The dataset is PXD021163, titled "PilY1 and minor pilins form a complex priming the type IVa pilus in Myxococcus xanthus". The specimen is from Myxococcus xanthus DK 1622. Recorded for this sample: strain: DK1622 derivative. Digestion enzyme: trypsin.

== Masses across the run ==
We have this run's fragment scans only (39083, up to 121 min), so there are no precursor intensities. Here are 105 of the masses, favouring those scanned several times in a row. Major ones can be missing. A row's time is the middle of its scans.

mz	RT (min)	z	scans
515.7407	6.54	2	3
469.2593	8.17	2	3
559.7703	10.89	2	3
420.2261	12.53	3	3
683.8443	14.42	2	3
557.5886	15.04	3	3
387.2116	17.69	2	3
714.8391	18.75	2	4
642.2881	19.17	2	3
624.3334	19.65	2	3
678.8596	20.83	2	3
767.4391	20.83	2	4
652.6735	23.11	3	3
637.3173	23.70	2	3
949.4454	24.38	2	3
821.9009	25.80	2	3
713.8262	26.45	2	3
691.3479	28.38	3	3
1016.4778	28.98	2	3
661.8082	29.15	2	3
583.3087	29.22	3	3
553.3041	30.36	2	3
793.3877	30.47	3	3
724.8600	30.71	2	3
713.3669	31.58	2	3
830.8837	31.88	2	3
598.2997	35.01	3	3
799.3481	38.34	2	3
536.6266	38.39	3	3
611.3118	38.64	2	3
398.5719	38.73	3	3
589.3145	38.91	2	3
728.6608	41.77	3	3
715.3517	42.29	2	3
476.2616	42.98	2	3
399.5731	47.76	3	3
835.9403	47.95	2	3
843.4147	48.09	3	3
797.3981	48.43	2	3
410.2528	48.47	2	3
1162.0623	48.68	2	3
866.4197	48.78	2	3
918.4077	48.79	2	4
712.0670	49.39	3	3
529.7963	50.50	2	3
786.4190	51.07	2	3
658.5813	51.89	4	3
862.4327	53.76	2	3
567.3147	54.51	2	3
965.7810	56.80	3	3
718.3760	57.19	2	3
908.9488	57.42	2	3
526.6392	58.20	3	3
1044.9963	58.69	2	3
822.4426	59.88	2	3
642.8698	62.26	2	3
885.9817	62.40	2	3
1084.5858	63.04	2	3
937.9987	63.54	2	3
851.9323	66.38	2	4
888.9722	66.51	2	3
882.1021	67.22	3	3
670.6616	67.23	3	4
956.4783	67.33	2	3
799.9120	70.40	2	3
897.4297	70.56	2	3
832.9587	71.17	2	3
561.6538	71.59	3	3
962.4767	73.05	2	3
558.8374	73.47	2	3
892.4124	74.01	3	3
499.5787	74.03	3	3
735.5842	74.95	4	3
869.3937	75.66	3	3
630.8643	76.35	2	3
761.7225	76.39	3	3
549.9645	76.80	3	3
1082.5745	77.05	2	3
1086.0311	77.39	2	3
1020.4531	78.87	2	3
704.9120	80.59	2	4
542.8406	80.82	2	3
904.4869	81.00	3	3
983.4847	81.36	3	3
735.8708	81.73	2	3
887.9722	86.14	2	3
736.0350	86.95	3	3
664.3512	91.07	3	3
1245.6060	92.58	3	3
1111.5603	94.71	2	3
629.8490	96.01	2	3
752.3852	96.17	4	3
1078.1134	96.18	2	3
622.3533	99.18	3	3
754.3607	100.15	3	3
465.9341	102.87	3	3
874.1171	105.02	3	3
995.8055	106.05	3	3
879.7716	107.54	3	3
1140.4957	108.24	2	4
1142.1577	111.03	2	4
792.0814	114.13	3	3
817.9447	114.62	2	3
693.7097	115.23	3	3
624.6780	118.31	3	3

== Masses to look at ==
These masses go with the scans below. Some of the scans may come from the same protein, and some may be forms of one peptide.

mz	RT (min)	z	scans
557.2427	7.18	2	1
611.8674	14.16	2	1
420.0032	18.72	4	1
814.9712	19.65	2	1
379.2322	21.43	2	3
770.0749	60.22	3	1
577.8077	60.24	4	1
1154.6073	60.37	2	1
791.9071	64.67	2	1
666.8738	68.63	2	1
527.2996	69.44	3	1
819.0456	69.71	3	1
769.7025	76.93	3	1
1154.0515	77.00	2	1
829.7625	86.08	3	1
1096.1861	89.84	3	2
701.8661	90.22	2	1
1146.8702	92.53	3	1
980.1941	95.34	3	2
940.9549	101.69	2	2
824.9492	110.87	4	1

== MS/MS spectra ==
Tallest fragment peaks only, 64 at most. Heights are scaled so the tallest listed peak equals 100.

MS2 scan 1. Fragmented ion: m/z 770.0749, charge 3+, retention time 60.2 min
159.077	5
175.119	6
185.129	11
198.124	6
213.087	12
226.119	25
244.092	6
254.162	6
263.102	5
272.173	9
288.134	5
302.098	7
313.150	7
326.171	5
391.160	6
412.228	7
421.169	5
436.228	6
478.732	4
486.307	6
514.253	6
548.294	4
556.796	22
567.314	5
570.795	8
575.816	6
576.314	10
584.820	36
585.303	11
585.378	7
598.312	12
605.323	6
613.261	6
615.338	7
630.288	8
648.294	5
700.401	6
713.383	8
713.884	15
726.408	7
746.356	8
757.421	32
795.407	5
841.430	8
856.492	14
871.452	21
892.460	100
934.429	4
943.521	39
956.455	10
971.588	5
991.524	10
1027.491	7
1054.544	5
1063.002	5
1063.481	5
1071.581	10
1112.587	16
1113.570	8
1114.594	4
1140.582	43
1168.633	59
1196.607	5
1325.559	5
ID: RPSAWKDDALPQSVGDVTLPR
Estimated confidence: 0.99
Also possible: none found
From: Vegetative protein (MXAN_7355, Q1CVW0)
Marked peaks:
* 1168.633 = y_11
* 1140.582 = b_10
* 943.521 = y_9
* 584.820 = y_11^2+
* 757.421 = y_7
* 226.119 = int(PQ)
* 1112.587 = a_10
* 856.492 = y_8
* 598.312 = b_5
* 185.129 = int(AL)
* 576.314 = y_11-17^2+
* 1071.581 = y_10
* 956.455 = b_8
* 272.173 = y_2
* 841.430 = b_7
* 570.795 = b_10^2+
* 313.150 = int(PQS)
* 726.408 = b_6
* 302.098 = int(DDA)
* 585.378 = y_5
* 412.228 = b_4
* 1027.491 = b_9
* 514.253 = b_9^2+
* 486.307 = y_4
* 198.124 = int(PQ-28)
* 175.119 = y_1
* 575.816 = y_11-18^2+
* 254.162 = b_2
* 700.401 = y_6
* 1054.544 = y_10-17
* 159.077 = int(SA)
* 478.732 = b_8^2+

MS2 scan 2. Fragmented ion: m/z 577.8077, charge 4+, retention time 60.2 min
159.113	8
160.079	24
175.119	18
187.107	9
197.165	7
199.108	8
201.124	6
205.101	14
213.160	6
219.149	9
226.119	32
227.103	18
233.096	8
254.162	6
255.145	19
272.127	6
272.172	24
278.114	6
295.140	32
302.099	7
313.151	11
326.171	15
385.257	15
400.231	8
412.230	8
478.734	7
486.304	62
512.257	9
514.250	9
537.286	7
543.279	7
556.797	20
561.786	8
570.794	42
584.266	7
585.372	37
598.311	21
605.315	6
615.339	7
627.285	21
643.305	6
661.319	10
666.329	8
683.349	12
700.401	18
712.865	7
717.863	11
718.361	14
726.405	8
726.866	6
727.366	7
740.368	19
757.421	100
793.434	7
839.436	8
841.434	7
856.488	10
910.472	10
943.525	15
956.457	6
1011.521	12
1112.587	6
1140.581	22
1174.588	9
Same neutral mass as scan 1, in a different charge state and at about the same time. Shared peaks include that scan's y_1, y_2, y_4, y_5, y_6, y_7, y_8 and y_9.
ID: RPSAWKDDALPQSVGDVTLPR
Estimated confidence: 0.99
Also possible: none found
From: Vegetative protein (MXAN_7355, Q1CVW0)
Marked peaks:
* 757.421 = y_7
* 486.304 = y_4
* 570.794 = b_10^2+
* 585.372 = y_5
* 295.140 = int(PQS-18)
* 226.119 = int(PQ)
* 272.172 = y_2
* 1140.581 = b_10
* 598.311 = b_5
* 255.145 = y_2-17
* 700.401 = y_6
* 175.119 = y_1
* 385.257 = y_3
* 943.525 = y_9
* 718.361 = b_13-18^2+ isotope
* 683.349 = b_12^2+
* 313.151 = int(PQS)
* 717.863 = b_13-18^2+
* 856.488 = y_8
* 514.250 = b_9^2+
* 187.107 = int(SV)
* 159.113 = int(SV-28)
* 561.786 = b_10-18^2+
* 726.405 = b_6
* 412.230 = b_4
* 302.099 = int(DDA)
* 584.266 = int(PQSVGD)
* 841.434 = b_7
* 478.734 = b_8^2+
* 727.366 = b_13^2+ isotope
* 726.866 = b_13^2+
* 254.162 = b_2
* 956.457 = b_8
* 1112.587 = a_10
* 201.124 = int(VT)
* 272.127 = int(VGD)

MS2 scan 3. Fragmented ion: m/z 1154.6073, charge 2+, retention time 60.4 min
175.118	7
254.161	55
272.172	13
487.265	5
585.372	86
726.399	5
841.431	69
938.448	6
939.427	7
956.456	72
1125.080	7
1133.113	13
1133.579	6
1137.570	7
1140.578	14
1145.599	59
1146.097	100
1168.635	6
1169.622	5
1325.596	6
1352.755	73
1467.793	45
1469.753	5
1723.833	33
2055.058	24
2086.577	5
Same neutral mass as scan 2, at another charge and at about the same time. Shared peaks include scan 2's b_2, b_6, b_7, b_8, b_10, y_1, y_2 and y_5.
ID: RPSAWKDDALPQSVGDVTLPR
Estimated confidence: 0.90
Also possible: none found
From: Vegetative protein (MXAN_7355, Q1CVW0)
Marked peaks:
* 1146.097 = precursor-17^2+
* 585.372 = y_5
* 1352.755 = y_13
* 956.456 = b_8
* 841.431 = b_7
* 1145.599 = precursor-18^2+
* 254.161 = b_2
* 1467.793 = y_14
* 1723.833 = b_16
* 2055.058 = y_19
* 1140.578 = b_10
* 272.172 = y_2
* 175.118 = y_1
* 939.427 = b_8-17
* 938.448 = b_8-18
* 1168.635 = y_11
* 726.399 = b_6

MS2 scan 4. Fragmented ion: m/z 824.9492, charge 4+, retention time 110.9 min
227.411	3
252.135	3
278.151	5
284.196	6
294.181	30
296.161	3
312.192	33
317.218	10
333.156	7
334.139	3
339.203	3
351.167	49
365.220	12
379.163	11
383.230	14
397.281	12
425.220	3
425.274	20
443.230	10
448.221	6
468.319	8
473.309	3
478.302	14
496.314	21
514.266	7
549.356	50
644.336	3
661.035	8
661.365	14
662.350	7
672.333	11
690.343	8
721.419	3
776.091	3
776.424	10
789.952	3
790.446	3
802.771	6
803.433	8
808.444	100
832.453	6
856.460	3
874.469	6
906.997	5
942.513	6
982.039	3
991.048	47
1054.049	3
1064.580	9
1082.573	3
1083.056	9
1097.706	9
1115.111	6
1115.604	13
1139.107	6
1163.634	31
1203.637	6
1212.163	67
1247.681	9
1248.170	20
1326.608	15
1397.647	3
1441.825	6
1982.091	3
ID: ASGYPTIIAPPTFPASFHSAADLRELLGVGIK
Estimated confidence: 0.90
Also possible: none found
From: MaoC domain protein (MXAN_4673, Q1D3D4)
Marked peaks:
* 808.444 = y_23^3+
* 1212.163 = y_23^2+
* 549.356 = y_10^2+
* 351.167 = a_4
* 991.048 = y_19^2+
* 312.192 = int(PTI)
* 1163.634 = y_22^2+
* 294.181 = int(PTI-18)
* 496.314 = int(PTIIA)
* 425.274 = int(PTII)
* 661.365 = y_19^3+ isotope
* 1115.604 = y_21^2+ isotope
* 379.163 = b_4
* 672.333 = b_7-18
* 317.218 = y_3
* 443.230 = int(PPTF)
* 1097.706 = y_10
* 1247.681 = y_24^2+
* 1064.580 = y_20^2+
* 661.035 = y_19^3+
* 803.433 = b_8
* 690.343 = b_7
* 662.350 = a_7
* 514.266 = int(DLRE)
* 1441.825 = y_14
* 874.469 = b_9
* 1115.111 = y_21^2+
* 1203.637 = y_23-17^2+
* 942.513 = y_18^2+
* 284.196 = int(LLG)
* 278.151 = int(PPT-18)
* 906.997 = y_17^2+
* 296.161 = int(PPT)
* 789.952 = y_15^2+
* 721.419 = y_14^2+
* 856.460 = b_9-18
* 982.039 = y_19-18^2+
* 473.309 = y_5
* 776.091 = y_22^3+

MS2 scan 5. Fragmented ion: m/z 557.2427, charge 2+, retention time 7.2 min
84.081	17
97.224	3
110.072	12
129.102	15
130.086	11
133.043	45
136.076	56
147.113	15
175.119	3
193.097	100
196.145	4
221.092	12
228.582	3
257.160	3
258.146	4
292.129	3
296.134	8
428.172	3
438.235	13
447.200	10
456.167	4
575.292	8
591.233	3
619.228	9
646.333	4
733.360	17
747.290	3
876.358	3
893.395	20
ID: GYC[Carbamidomethyl]SAHYQK
Estimated confidence: 0.99
Also possible: none found
From: Vegetative protein (MXAN_7355, Q1CVW0)
Marked peaks:
* 193.097 = a_2
* 136.076 = imm(Y)
* 133.043 = imm(C(cam))
* 893.395 = y_7
* 733.360 = y_6
* 84.081 = imm(K-17)
* 147.113 = y_1
* 129.102 = y_1-18
* 438.235 = y_3
* 110.072 = imm(H)
* 221.092 = b_2
* 130.086 = y_1-17
* 447.200 = y_7^2+
* 575.292 = y_4
* 296.134 = int(SAH)
* 646.333 = y_5
* 456.167 = int(C[Carbamidomethyl]SAH)
* 258.146 = y_2-17
* 292.129 = int(YQ)
* 257.160 = y_2-18

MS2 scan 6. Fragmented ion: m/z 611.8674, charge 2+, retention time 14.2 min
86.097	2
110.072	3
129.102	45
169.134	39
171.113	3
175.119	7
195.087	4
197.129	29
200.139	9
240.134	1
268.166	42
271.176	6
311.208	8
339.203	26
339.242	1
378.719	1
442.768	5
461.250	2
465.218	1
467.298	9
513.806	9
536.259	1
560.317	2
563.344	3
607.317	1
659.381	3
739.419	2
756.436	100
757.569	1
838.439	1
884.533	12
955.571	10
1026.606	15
ID: PVAAKPVVSQAR
Estimated confidence: 0.99
Also possible: none found
From: Vegetative protein (MXAN_7355, Q1CVW0)
Marked peaks:
* 756.436 = y_7
* 268.166 = b_3
* 169.134 = a_2
* 197.129 = b_2
* 339.203 = b_4
* 1026.606 = y_10
* 884.533 = y_8
* 955.571 = y_9
* 513.806 = y_10^2+
* 200.139 = int(AK)
* 467.298 = b_5
* 311.208 = a_4
* 175.119 = y_1
* 271.176 = int(AAK)
* 442.768 = y_8^2+
* 563.344 = y_11^2+
* 659.381 = y_6
* 171.113 = int(VA)
* 560.317 = y_5
* 461.250 = y_4
* 378.719 = y_7^2+

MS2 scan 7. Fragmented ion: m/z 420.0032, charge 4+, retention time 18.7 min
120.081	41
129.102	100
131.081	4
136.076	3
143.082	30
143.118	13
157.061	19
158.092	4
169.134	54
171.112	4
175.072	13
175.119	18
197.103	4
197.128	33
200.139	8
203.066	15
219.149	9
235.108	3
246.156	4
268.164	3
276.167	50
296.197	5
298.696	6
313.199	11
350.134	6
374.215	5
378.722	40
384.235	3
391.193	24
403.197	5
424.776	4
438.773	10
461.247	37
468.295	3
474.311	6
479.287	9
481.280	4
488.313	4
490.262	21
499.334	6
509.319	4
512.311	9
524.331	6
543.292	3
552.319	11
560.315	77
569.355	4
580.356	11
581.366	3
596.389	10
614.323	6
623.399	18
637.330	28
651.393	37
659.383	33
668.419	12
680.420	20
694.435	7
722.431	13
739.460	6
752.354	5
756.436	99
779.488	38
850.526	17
Against scan 6, the neutral mass is about 454.26 Da heavier. Recurring here: scan 6's y_1, y_4, y_5, y_6, y_7 and y_7^2+. Shifted by that mass: scan 6's b_2 to 651.393 (b_7 here), b_3 to 722.431 (b_8 here).
ID: AAVGRPVAAKPVVSQAR
Estimated confidence: 0.99
Also possible: none found
From: Vegetative protein (MXAN_7355, Q1CVW0)
Marked peaks:
* 756.436 = y_7
* 560.315 = y_5
* 378.722 = y_7^2+
* 461.247 = y_4
* 651.393 = b_7
* 659.383 = y_6
* 143.082 = b_2
* 175.119 = y_1
* 623.399 = a_7
* 722.431 = b_8
* 552.319 = b_6
* 313.199 = int(VGR)
* 479.287 = y_14^3+
* 512.311 = y_15^3+
* 694.435 = a_8
* 524.331 = a_6
* 374.215 = y_3
* 296.197 = int(PVV)
* 246.156 = y_2
* 158.092 = y_1-17
* 268.164 = int(PVA)
* 543.292 = y_5-17
* 384.235 = int(AVGR)

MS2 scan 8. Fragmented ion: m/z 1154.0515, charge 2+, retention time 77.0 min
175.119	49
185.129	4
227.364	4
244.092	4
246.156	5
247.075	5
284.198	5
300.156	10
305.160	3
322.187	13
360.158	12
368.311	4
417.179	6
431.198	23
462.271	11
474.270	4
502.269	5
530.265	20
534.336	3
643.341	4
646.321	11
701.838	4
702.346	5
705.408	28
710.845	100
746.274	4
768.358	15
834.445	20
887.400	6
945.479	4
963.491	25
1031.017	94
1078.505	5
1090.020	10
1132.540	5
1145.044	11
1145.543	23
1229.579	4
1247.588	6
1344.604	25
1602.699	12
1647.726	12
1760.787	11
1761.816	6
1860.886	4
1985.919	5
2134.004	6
ID: MDIAVIEDEGRDEEGNLVFR
Estimated confidence: 0.99
Also possible: none found
From: MaoC domain protein (MXAN_4673, Q1D3D4)
Marked peaks:
* 710.845 = y_12^2+
* 1031.017 = y_18^2+
* 175.119 = y_1
* 705.408 = y_6
* 1344.604 = b_12
* 963.491 = y_8
* 431.198 = b_4
* 1145.543 = precursor-17^2+
* 834.445 = y_7
* 530.265 = b_5
* 768.358 = y_13^2+
* 322.187 = y_2
* 1647.726 = y_14-17
* 360.158 = b_3
* 1602.699 = b_14
* 1145.044 = precursor-18^2+
* 646.321 = y_11^2+
* 1760.787 = y_15-17
* 300.156 = int(DIA)
* 1078.505 = y_9
* 247.075 = b_2
* 284.198 = int(IAV)
* 1985.919 = b_18
* 502.269 = a_5
* 185.129 = int(IA)
* 1229.579 = b_11
* 474.270 = int(NLVF)
* 945.479 = y_8-18
* 643.341 = b_6
* 701.838 = y_12-18^2+
* 534.336 = y_4
* 305.160 = y_2-17

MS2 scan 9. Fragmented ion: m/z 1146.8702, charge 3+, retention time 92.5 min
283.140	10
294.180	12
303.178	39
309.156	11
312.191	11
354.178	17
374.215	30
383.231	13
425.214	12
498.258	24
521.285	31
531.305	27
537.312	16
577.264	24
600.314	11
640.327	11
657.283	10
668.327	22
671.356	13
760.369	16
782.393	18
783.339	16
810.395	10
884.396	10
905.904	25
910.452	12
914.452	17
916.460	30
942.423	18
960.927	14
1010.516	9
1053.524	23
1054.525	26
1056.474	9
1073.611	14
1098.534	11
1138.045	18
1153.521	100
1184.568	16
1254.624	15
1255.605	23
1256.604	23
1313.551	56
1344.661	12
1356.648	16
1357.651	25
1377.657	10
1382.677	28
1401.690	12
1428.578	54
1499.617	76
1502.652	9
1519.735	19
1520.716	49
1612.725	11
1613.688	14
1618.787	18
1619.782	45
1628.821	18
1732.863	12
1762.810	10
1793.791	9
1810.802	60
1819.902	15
ID: unidentified
Seems to contain ions of: FVPQGAAGWNTTLGVQPTIADC[Carbamidomethyl]PNC[Carbamidomethyl]NFFAGAR, charge 3, m/z 1146.54; its peaks: y_3 303.178, y_4 374.215, y_5 521.285, b_6 600.314, b_7 671.356, y_7 782.393, b_9 914.452, y_8 942.423, y_9 1056.474, y_10 1153.521, y_11 1313.551, y_12 1428.578, y_13 1499.617, y_16 1810.802

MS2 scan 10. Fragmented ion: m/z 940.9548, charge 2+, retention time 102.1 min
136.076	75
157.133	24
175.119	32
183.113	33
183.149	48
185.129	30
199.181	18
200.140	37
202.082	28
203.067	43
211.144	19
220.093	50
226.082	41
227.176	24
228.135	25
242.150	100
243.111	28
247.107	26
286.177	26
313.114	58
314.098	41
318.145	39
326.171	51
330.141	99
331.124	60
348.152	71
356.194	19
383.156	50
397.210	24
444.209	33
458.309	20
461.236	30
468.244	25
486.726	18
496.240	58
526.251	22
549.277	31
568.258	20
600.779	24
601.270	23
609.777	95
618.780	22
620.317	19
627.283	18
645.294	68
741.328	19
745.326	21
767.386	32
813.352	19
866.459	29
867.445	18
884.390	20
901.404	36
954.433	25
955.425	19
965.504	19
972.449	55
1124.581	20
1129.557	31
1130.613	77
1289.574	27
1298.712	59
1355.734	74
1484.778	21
ID: QVDGLMDAAAYTALLQNS
Estimated confidence: 0.90
Also possible: none found
From: Glycine cleavage system H protein (gcvH, Q1D7X3)
Marked peaks:
* 330.141 = y_3-18
* 136.076 = imm(Y)
* 348.152 = y_3
* 331.124 = y_3-17
* 496.240 = b_5-17
* 972.449 = b_10
* 383.156 = b_4-17
* 220.093 = y_2
* 203.067 = y_2-17
* 200.140 = a_2
* 901.404 = b_9
* 444.209 = y_4-17
* 461.236 = y_4
* 202.082 = y_2-18
* 286.177 = int(TAL)
* 228.135 = b_2
* 954.433 = b_10-18
* 884.390 = b_9-17
* 356.194 = int(LQN)
* 955.425 = b_10-17
* 741.328 = b_7-18
* 813.352 = b_8-17
* 627.283 = b_6-17

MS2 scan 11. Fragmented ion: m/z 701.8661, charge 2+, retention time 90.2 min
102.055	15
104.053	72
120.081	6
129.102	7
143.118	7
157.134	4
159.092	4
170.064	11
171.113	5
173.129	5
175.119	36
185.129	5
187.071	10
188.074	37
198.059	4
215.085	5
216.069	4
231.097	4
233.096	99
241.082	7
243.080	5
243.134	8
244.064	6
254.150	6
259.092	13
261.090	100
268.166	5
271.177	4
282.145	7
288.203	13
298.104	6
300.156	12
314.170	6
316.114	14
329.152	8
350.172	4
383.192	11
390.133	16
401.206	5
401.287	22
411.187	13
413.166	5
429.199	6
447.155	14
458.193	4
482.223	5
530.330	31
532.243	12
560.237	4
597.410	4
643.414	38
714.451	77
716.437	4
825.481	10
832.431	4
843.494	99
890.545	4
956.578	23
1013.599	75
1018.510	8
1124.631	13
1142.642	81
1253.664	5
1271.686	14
ID: MEEGLEALELLR
Estimated confidence: 0.99
Also possible: none found
From: Vegetative protein (MXAN_7355, Q1CVW0)
Marked peaks:
* 261.090 = b_2
* 843.494 = y_7
* 233.096 = a_2
* 1142.642 = y_10
* 714.451 = y_6
* 1013.599 = y_9
* 104.053 = imm(M)
* 643.414 = y_5
* 175.119 = y_1
* 530.330 = y_4
* 956.578 = y_8
* 401.287 = y_3
* 390.133 = b_3
* 102.055 = imm(E)
* 316.114 = int(EEG)
* 1271.686 = y_11
* 447.155 = b_4
* 288.203 = y_2
* 1124.631 = y_10-18
* 259.092 = int(EE)
* 300.156 = int(EGL)
* 532.243 = a_5
* 187.071 = int(EG)
* 825.481 = y_7-18
* 243.134 = int(LE)
* 241.082 = int(EE-18)
* 282.145 = int(EGL-18)
* 143.118 = int(GL-28)
* 429.199 = int(EEGL)
* 298.104 = int(EEG-18)
* 314.170 = int(LEA)
* 171.113 = int(GL)
* 185.129 = int(AL)
* 1253.664 = y_11-18
* 243.080 = b_2-18
* 157.134 = int(AL-28)
* 231.097 = int(EE-28)
* 271.177 = y_2-17
* 560.237 = b_5

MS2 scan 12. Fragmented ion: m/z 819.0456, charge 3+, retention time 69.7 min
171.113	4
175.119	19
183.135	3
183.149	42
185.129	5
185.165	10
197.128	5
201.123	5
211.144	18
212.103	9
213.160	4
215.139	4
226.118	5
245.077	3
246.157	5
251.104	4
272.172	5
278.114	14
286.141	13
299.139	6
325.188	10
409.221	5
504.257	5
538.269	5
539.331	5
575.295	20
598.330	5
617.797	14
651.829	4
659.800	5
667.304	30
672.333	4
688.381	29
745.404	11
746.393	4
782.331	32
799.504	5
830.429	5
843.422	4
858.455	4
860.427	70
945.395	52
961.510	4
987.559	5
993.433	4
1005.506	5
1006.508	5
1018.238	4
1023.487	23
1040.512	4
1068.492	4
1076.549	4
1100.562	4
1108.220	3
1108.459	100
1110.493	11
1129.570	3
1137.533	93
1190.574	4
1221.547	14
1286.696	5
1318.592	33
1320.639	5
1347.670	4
ID: RFAEAIGDYNPIYYDEEYAR
Estimated confidence: 0.99
Also possible: none found
From: MaoC domain protein (MXAN_4673, Q1D3D4)
Marked peaks:
* 1108.459 = y_8
* 1137.533 = b_10
* 860.427 = b_8
* 945.395 = y_7
* 183.149 = int(PI-28)
* 1318.592 = y_10
* 782.331 = y_6
* 667.304 = y_5
* 688.381 = b_6
* 1023.487 = b_9
* 575.295 = b_5
* 175.119 = y_1
* 211.144 = int(PI)
* 617.797 = b_11^2+
* 1221.547 = y_9
* 278.114 = int(YN)
* 286.141 = int(IGD)
* 745.404 = b_7
* 325.188 = int(NPI)
* 212.103 = int(NP)
* 504.257 = b_4
* 246.157 = y_2
* 409.221 = y_3
* 185.129 = int(AI)
* 538.269 = y_4
* 659.800 = y_10^2+
* 1347.670 = b_12
* 171.113 = int(IG)
* 245.077 = int(DE)

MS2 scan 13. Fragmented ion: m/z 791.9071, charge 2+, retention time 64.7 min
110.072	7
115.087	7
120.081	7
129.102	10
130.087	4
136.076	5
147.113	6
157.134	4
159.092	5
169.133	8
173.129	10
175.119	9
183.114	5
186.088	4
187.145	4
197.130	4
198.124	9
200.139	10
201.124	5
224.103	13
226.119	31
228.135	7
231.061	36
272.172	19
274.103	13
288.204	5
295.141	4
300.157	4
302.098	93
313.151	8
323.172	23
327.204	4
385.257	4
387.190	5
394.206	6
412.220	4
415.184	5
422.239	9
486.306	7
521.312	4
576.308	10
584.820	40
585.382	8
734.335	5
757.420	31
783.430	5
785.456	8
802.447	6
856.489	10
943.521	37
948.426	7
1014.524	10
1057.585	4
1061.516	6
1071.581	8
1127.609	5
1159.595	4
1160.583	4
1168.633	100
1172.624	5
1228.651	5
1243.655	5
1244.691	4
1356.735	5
Compared with scan 3, the neutral mass is about 725.40 Da lighter. The peaks in common include that scan's y_1, y_2 and y_11. Moved by the same mass: that scan's b_8 to 231.061 (b_2 here), b_10 to 415.184 (b_4 here).
ID: DDALPQSVGDVTLPR
Estimated confidence: 0.99
Also possible: none found
From: Vegetative protein (MXAN_7355, Q1CVW0)
Marked peaks:
* 1168.633 = y_11
* 302.098 = b_3
* 584.820 = y_11^2+
* 943.521 = y_9
* 231.061 = b_2
* 757.420 = y_7
* 226.119 = int(PQ)
* 272.172 = y_2
* 274.103 = a_3
* 576.308 = y_11-17^2+
* 856.489 = y_8
* 173.129 = int(VT-28)
* 175.119 = y_1
* 198.124 = int(PQ-28)
* 313.151 = int(PQS)
* 1071.581 = y_10
* 486.306 = y_4
* 183.114 = int(VT-18)
* 201.124 = int(VT)
* 387.190 = a_4
* 415.184 = b_4
* 295.141 = int(PQS-18)
* 385.257 = y_3
* 300.157 = int(DAL)
* 412.220 = int(PQSV)
Looks chimeric with: TGPVTIGGDPLVDSVR, charge 2, m/z 791.93; its peaks: y_7 785.456, y_10 1014.524, y_11 1127.609, y_12 1228.651

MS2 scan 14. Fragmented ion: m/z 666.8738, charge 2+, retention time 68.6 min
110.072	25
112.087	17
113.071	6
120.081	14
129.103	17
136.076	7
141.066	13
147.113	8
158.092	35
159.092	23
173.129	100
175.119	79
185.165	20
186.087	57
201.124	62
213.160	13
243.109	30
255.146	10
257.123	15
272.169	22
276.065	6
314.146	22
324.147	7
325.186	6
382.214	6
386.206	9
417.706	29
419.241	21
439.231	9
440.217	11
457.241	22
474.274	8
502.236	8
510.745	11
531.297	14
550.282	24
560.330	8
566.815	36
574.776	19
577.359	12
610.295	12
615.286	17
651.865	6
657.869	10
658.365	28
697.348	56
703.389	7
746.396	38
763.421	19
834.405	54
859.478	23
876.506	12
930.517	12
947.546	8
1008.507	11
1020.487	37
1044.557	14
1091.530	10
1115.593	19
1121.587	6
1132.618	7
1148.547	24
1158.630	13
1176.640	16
ID: SIANALGEVFRR
Estimated confidence: 0.99
Also possible: none found
From: Vegetative protein (MXAN_7355, Q1CVW0)
Marked peaks:
* 173.129 = a_2
* 175.119 = y_1
* 201.124 = b_2
* 746.396 = y_6-17
* 566.815 = y_10^2+
* 158.092 = y_1-17
* 658.365 = precursor-17^2+
* 859.478 = y_7-17
* 457.241 = b_5
* 763.421 = y_6
* 1115.593 = y_10-17
* 112.087 = imm(R-17)
* 257.123 = int(ANA)
* 1044.557 = y_9-17
* 120.081 = imm(F)
* 531.297 = y_9^2+
* 1158.630 = b_11
* 930.517 = y_8-17
* 577.359 = y_4
* 876.506 = y_7
* 440.217 = b_5-17
* 657.869 = precursor-18^2+
* 386.206 = b_4
* 439.231 = b_5-18
* 560.330 = y_4-17
* 947.546 = y_8
* 474.274 = y_8^2+
* 1132.618 = y_10
* 382.214 = y_6^2+
Looks chimeric with: NAGAWHFMFPR, charge 2, m/z 667.32; its peaks: b_2 186.087, b_3 243.109, b_4 314.146, y_3 419.241, y_4 550.282, y_5 697.348, y_6 834.405, y_7 1020.487, y_8 1091.530, y_9 1148.547

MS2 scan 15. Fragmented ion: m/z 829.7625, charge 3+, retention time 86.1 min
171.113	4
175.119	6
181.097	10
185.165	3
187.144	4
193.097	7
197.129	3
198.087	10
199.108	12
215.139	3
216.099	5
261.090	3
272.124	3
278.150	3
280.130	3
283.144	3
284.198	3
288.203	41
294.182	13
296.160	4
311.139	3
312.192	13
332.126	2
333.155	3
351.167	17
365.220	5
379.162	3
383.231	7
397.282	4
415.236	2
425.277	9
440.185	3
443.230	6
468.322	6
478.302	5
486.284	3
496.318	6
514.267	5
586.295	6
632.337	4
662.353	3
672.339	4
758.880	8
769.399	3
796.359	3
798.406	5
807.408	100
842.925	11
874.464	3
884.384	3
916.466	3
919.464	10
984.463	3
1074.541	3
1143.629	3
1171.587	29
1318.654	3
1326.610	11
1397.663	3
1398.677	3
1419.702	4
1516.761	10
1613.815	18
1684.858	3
Against scan 4, the neutral mass is about 809.50 Da lighter. Shared peaks include that scan's b_4 and b_9. Shifted by that mass, divided by the ion's charge: scan 4's y_10 to 288.203 (y_2 here), y_14 to 632.337 (y_6 here), y_19^2+ to 586.295 (y_11^2+ here), y_22^2+ to 758.880 (y_14^2+ here), y_23^2+ to 807.408 (y_15^2+ here).
ID: ASGYPTIIAPPTFPASFHSAADLR
Estimated confidence: 0.99
Also possible: none found
From: MaoC domain protein (MXAN_4673, Q1D3D4)
Marked peaks:
* 807.408 = y_15^2+
* 288.203 = y_2
* 1171.587 = y_11
* 1613.815 = y_15
* 351.167 = a_4
* 312.192 = int(PTI)
* 294.182 = int(PTI-18)
* 199.108 = int(PT)
* 842.925 = y_16^2+
* 181.097 = int(PT-18)
* 919.464 = b_18-18^2+
* 1516.761 = y_14
* 198.087 = b_3-18
* 425.277 = int(PTII)
* 758.880 = y_14^2+
* 586.295 = y_11^2+
* 175.119 = y_1
* 443.230 = int(PPTF)
* 514.267 = int(PTFPA)
* 798.406 = y_15-18^2+
* 216.099 = b_3
* 171.113 = int(PT-28)
* 672.339 = b_7-18
* 296.160 = int(PPT)
* 187.144 = int(TI-28)
* 632.337 = y_6
* 1419.702 = y_13
* 1318.654 = y_12
* 1684.858 = y_16
* 1074.541 = y_10
* 215.139 = int(TI)
* 769.399 = y_7
* 197.129 = int(TI-18)
* 379.162 = b_4
* 916.466 = y_8
* 278.150 = int(PPT-18)
* 874.464 = b_9

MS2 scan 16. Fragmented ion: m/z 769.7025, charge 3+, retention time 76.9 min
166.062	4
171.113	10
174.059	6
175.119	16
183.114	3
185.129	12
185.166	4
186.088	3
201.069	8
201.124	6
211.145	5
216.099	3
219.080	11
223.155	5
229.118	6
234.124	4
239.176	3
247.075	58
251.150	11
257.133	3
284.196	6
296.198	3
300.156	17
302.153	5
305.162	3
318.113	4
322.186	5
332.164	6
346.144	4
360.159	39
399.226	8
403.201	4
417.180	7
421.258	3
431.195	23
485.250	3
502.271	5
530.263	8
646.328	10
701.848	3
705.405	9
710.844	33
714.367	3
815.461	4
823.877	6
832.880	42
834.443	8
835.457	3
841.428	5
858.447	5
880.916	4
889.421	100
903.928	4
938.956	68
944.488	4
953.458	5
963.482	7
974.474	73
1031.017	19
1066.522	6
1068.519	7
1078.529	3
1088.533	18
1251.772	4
The same neutral mass as scan 8, in a different charge state and at about the same time. Shared peaks include that scan's y_1, y_2, y_6, y_7, y_8, y_11^2+, y_12^2+ and y_18^2+.
ID: MDIAVIEDEGRDEEGNLVFR
Estimated confidence: 0.99
Also possible: none found
From: MaoC domain protein (MXAN_4673, Q1D3D4)
Marked peaks:
* 889.421 = y_15^2+
* 974.474 = y_17^2+
* 938.956 = y_16^2+
* 247.075 = b_2
* 832.880 = y_14^2+
* 360.159 = b_3
* 710.844 = y_12^2+
* 431.195 = b_4
* 1031.017 = y_18^2+
* 1088.533 = y_19^2+
* 300.156 = int(DIA)
* 175.119 = y_1
* 185.129 = int(IA)
* 219.080 = a_2
* 646.328 = y_11^2+
* 171.113 = int(AV)
* 705.405 = y_6
* 530.263 = b_5
* 399.226 = int(DIAV)
* 834.443 = y_7
* 963.482 = y_8
* 823.877 = y_14-18^2+
* 284.196 = int(IAV)
* 229.118 = int(DI)
* 201.124 = int(DI-28)
* 332.164 = a_3
* 322.186 = y_2
* 502.271 = a_5
* 880.916 = y_15-17^2+
* 403.201 = a_4
* 421.258 = y_3
* 305.162 = y_2-17

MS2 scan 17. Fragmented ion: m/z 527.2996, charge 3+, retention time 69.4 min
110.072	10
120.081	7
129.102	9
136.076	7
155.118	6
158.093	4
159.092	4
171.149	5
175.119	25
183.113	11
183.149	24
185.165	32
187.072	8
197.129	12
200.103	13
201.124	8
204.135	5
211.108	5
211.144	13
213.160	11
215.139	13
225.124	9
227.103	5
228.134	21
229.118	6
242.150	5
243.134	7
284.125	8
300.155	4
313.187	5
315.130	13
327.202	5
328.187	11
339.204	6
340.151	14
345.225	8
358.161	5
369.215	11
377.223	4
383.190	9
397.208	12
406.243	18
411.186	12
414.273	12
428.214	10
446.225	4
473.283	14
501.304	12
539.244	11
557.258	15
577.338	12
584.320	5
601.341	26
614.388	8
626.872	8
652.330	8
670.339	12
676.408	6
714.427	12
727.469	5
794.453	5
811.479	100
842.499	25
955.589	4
ID: ELDAQLVPLQQAVR
Estimated confidence: 0.99
Also possible: none found
From: Vegetative protein (MXAN_7355, Q1CVW0)
Marked peaks:
* 811.479 = y_7
* 601.341 = y_5
* 175.119 = y_1
* 183.149 = int(PL-28)
* 406.243 = y_7^2+
* 557.258 = b_5
* 340.151 = b_3-18
* 473.283 = y_4
* 315.130 = int(DAQ)
* 211.144 = int(PL)
* 200.103 = int(AQ)
* 215.139 = a_2
* 411.186 = b_4-18
* 670.339 = b_6
* 714.427 = y_6
* 197.129 = int(VP)
* 539.244 = b_5-18
* 428.214 = int(LDAQ)
* 225.124 = b_2-18
* 652.330 = b_6-18
* 187.072 = int(DA)
* 345.225 = y_3
* 201.124 = int(LD-28)
* 243.134 = b_2
* 229.118 = int(LD)
* 339.204 = int(PLQ)
* 313.187 = int(AQL)
* 584.320 = y_5-17
* 242.150 = int(QL)
* 794.453 = y_7-17
* 358.161 = b_3
* 158.093 = y_1-17
* 300.155 = int(LDA)
Looks chimeric with: VLDLISPIGK, charge 2, m/z 527.83; its peaks: y_2 204.135, b_2 213.160, b_3 328.187, y_4 414.273, y_5 501.304, y_6 614.388, y_7 727.469, y_8 842.499, y_9 955.589

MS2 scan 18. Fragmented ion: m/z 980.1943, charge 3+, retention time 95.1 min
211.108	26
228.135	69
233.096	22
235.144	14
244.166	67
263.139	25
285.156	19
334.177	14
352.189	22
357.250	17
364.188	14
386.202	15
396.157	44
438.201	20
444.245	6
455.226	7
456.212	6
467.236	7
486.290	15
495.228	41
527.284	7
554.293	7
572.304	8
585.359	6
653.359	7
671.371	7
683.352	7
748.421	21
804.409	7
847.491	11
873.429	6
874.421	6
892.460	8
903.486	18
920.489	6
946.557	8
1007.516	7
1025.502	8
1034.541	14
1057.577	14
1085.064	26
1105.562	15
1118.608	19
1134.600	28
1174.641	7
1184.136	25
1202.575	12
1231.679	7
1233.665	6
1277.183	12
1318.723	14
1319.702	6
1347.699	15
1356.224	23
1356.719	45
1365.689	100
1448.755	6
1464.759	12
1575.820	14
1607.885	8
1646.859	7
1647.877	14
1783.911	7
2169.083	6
ID: VQGTSVVVGVTQHAQESLGDVVYVELPK
Estimated confidence: 0.99
Also possible: none found
From: Glycine cleavage system H protein (gcvH, Q1D7X3)
Marked peaks:
* 228.135 = b_2
* 244.166 = y_2
* 1356.719 = y_26^2+ isotope
* 1134.600 = y_21^2+
* 211.108 = b_2-17
* 1085.064 = y_20^2+
* 1184.136 = y_22^2+
* 263.139 = int(VY)
* 1356.224 = y_26^2+
* 748.421 = y_6
* 1118.608 = y_10
* 285.156 = b_3
* 357.250 = y_3
* 386.202 = b_4
* 1347.699 = y_26-17^2+
* 486.290 = y_4
* 1575.820 = y_14
* 1318.723 = y_12
* 235.144 = int(VY-28)
* 1277.183 = y_24^2+
* 847.491 = y_7
* 892.460 = y_16^2+
* 946.557 = y_8
* 572.304 = b_6
* 1646.859 = y_15
* 554.293 = b_6-18
* 653.359 = b_7-18
* 1231.679 = y_11
* 671.371 = b_7
* 1783.911 = y_16
* 455.226 = b_5-18
* 1233.665 = y_23^2+
* 456.212 = b_5-17
* 585.359 = y_5
* 2169.083 = y_20

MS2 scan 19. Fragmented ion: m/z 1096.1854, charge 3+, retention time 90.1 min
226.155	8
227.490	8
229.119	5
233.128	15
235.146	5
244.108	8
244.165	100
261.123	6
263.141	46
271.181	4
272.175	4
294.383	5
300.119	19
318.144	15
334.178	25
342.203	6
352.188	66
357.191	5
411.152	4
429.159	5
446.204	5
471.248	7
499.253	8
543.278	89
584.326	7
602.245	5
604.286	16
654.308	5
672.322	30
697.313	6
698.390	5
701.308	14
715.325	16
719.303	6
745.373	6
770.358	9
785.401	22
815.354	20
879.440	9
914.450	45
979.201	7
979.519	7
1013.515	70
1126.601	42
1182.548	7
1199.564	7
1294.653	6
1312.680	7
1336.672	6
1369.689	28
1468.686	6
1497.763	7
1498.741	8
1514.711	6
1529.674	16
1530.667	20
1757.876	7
ID: VNDGLSDNPSTVNTDPYGAGWIVEIEPSDPK
Estimated confidence: 0.99
Also possible: none found
From: Glycine cleavage system H protein (gcvH, Q1D7X3)
Marked peaks:
* 244.165 = y_2
* 543.278 = y_5
* 1013.515 = y_9
* 263.141 = y_5-18^2+
* 914.450 = y_8
* 1126.601 = y_10
* 672.322 = y_6
* 1369.689 = y_12
* 785.401 = y_7
* 815.354 = b_8
* 1530.667 = b_15 isotope
* 300.119 = int(PSD)
* 1529.674 = b_15
* 318.144 = int(PYG)
* 233.128 = int(PY-28)
* 701.308 = b_7
* 879.440 = y_16^2+
* 244.108 = int(GW)
* 226.155 = y_2-18
* 499.253 = b_5
* 1312.680 = y_11
* 1199.564 = b_12
* 1757.876 = y_16
* 471.248 = int(VEIE)
* 1497.763 = y_14
* 342.203 = int(IVE)
* 1294.653 = y_11-18
* 261.123 = int(PY)
* 446.204 = int(PYGAG)
* 357.191 = int(GWI)
* 429.159 = int(EPSD)
* 229.119 = int(VE)
* 654.308 = y_6-18

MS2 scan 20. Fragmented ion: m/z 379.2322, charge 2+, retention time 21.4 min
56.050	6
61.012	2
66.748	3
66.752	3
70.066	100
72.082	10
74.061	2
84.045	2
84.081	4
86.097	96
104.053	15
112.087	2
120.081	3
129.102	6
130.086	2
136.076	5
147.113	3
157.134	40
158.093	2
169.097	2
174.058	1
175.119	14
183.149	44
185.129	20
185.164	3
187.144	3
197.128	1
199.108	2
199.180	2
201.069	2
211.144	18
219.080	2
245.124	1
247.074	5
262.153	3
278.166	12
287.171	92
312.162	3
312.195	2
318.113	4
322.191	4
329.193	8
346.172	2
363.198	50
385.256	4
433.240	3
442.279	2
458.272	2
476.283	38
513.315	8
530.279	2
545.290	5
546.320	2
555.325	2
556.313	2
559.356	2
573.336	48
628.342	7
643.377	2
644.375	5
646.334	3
ID: LAPLTSR
Estimated confidence: 0.99
Also possible: none found
From: Vegetative protein (MXAN_7355, Q1CVW0)
Marked peaks:
* 70.066 = imm(P)
* 86.097 = imm(L/I)
* 287.171 = y_5^2+
* 363.198 = y_3
* 573.336 = y_5
* 183.149 = int(PL-28)
* 157.134 = a_2
* 476.283 = y_4
* 185.129 = b_2
* 211.144 = int(PL)
* 175.119 = y_1
* 278.166 = y_5-18^2+
* 644.375 = y_6
* 262.153 = y_2
* 556.313 = y_5-17
* 346.172 = y_3-17
* 74.061 = imm(T)
* 158.093 = y_1-17
* 555.325 = y_5-18
* 112.087 = imm(R-17)
* 458.272 = y_4-18
* 169.097 = int(AP)
* 245.124 = y_2-17
Looks chimeric with: MDALPGR, charge 2, m/z 380.19; its peaks: b_2 247.074, b_3 318.113, y_3 329.193, y_4 442.279, y_5 513.315, y_6 628.342

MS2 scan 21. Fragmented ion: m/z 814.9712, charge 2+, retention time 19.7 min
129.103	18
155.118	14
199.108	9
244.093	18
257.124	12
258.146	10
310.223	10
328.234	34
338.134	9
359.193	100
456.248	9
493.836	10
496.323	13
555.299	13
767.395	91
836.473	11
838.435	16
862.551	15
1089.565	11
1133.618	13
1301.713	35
ID: KKAPAPVVAPPPAEEK
Estimated confidence: 0.90
Also possible: none found
From: Vegetative protein (MXAN_7355, Q1CVW0)
Marked peaks:
* 767.395 = y_7
* 1301.713 = y_13
* 328.234 = b_3
* 129.103 = y_1-18
* 838.435 = y_8
* 862.551 = b_9
* 496.323 = b_5
* 1133.618 = y_11
* 310.223 = b_3-18
* 258.146 = y_2-18

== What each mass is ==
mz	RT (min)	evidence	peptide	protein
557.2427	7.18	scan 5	GYC[Carbamidomethyl]SAHYQK	Vegetative protein (Q1CVW0)
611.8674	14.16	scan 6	PVAAKPVVSQAR	Vegetative protein (Q1CVW0)
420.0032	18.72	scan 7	AAVGRPVAAKPVVSQAR	Vegetative protein (Q1CVW0)
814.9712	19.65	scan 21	KKAPAPVVAPPPAEEK	Vegetative protein (Q1CVW0)
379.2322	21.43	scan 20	LAPLTSR	Vegetative protein (Q1CVW0)
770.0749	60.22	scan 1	RPSAWKDDALPQSVGDVTLPR	Vegetative protein (Q1CVW0)
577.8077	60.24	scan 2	RPSAWKDDALPQSVGDVTLPR	Vegetative protein (Q1CVW0)
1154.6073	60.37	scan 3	RPSAWKDDALPQSVGDVTLPR	Vegetative protein (Q1CVW0)
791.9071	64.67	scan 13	DDALPQSVGDVTLPR	Vegetative protein (Q1CVW0)
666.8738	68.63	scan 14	SIANALGEVFRR	Vegetative protein (Q1CVW0)
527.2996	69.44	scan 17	ELDAQLVPLQQAVR	Vegetative protein (Q1CVW0)
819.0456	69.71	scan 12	RFAEAIGDYNPIYYDEEYAR	MaoC domain protein (Q1D3D4)
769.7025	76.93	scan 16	MDIAVIEDEGRDEEGNLVFR	MaoC domain protein (Q1D3D4)
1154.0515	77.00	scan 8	MDIAVIEDEGRDEEGNLVFR	MaoC domain protein (Q1D3D4)
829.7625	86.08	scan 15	ASGYPTIIAPPTFPASFHSAADLR	MaoC domain protein (Q1D3D4)
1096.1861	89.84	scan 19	VNDGLSDNPSTVNTDPYGAGWIVEIEPSDPK	gcvH
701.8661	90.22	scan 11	MEEGLEALELLR	Vegetative protein (Q1CVW0)
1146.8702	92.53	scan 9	not assigned	-
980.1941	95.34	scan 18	VQGTSVVVGVTQHAQESLGDVVYVELPK	gcvH
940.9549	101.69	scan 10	QVDGLMDAAAYTALLQNS	gcvH
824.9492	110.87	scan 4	ASGYPTIIAPPTFPASFHSAADLRELLGVGIK	MaoC domain protein (Q1D3D4)

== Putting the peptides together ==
- Scans 1, 2, 3, 5, 6, 7, 11, 13, 14, 17, 20 and 21: 10 peptides of Vegetative protein (MXAN_7355, Q1CVW0). These scans cover residues 2-27, 29-40, 46-52, 84-100, 121-129, 139-159 and 174-189 of its 264 residues.
- Scans 4, 8, 12, 15 and 16: 4 peptides of MaoC domain protein (MXAN_4673, Q1D3D4). These scans cover residues 25-76 and 116-135 of its 149 residues.
- Scans 10, 18 and 19: 3 peptides of Glycine cleavage system H protein (gcvH, Q1D7X3). These scans cover residues 20-47 and 81-129 of its 129 residues.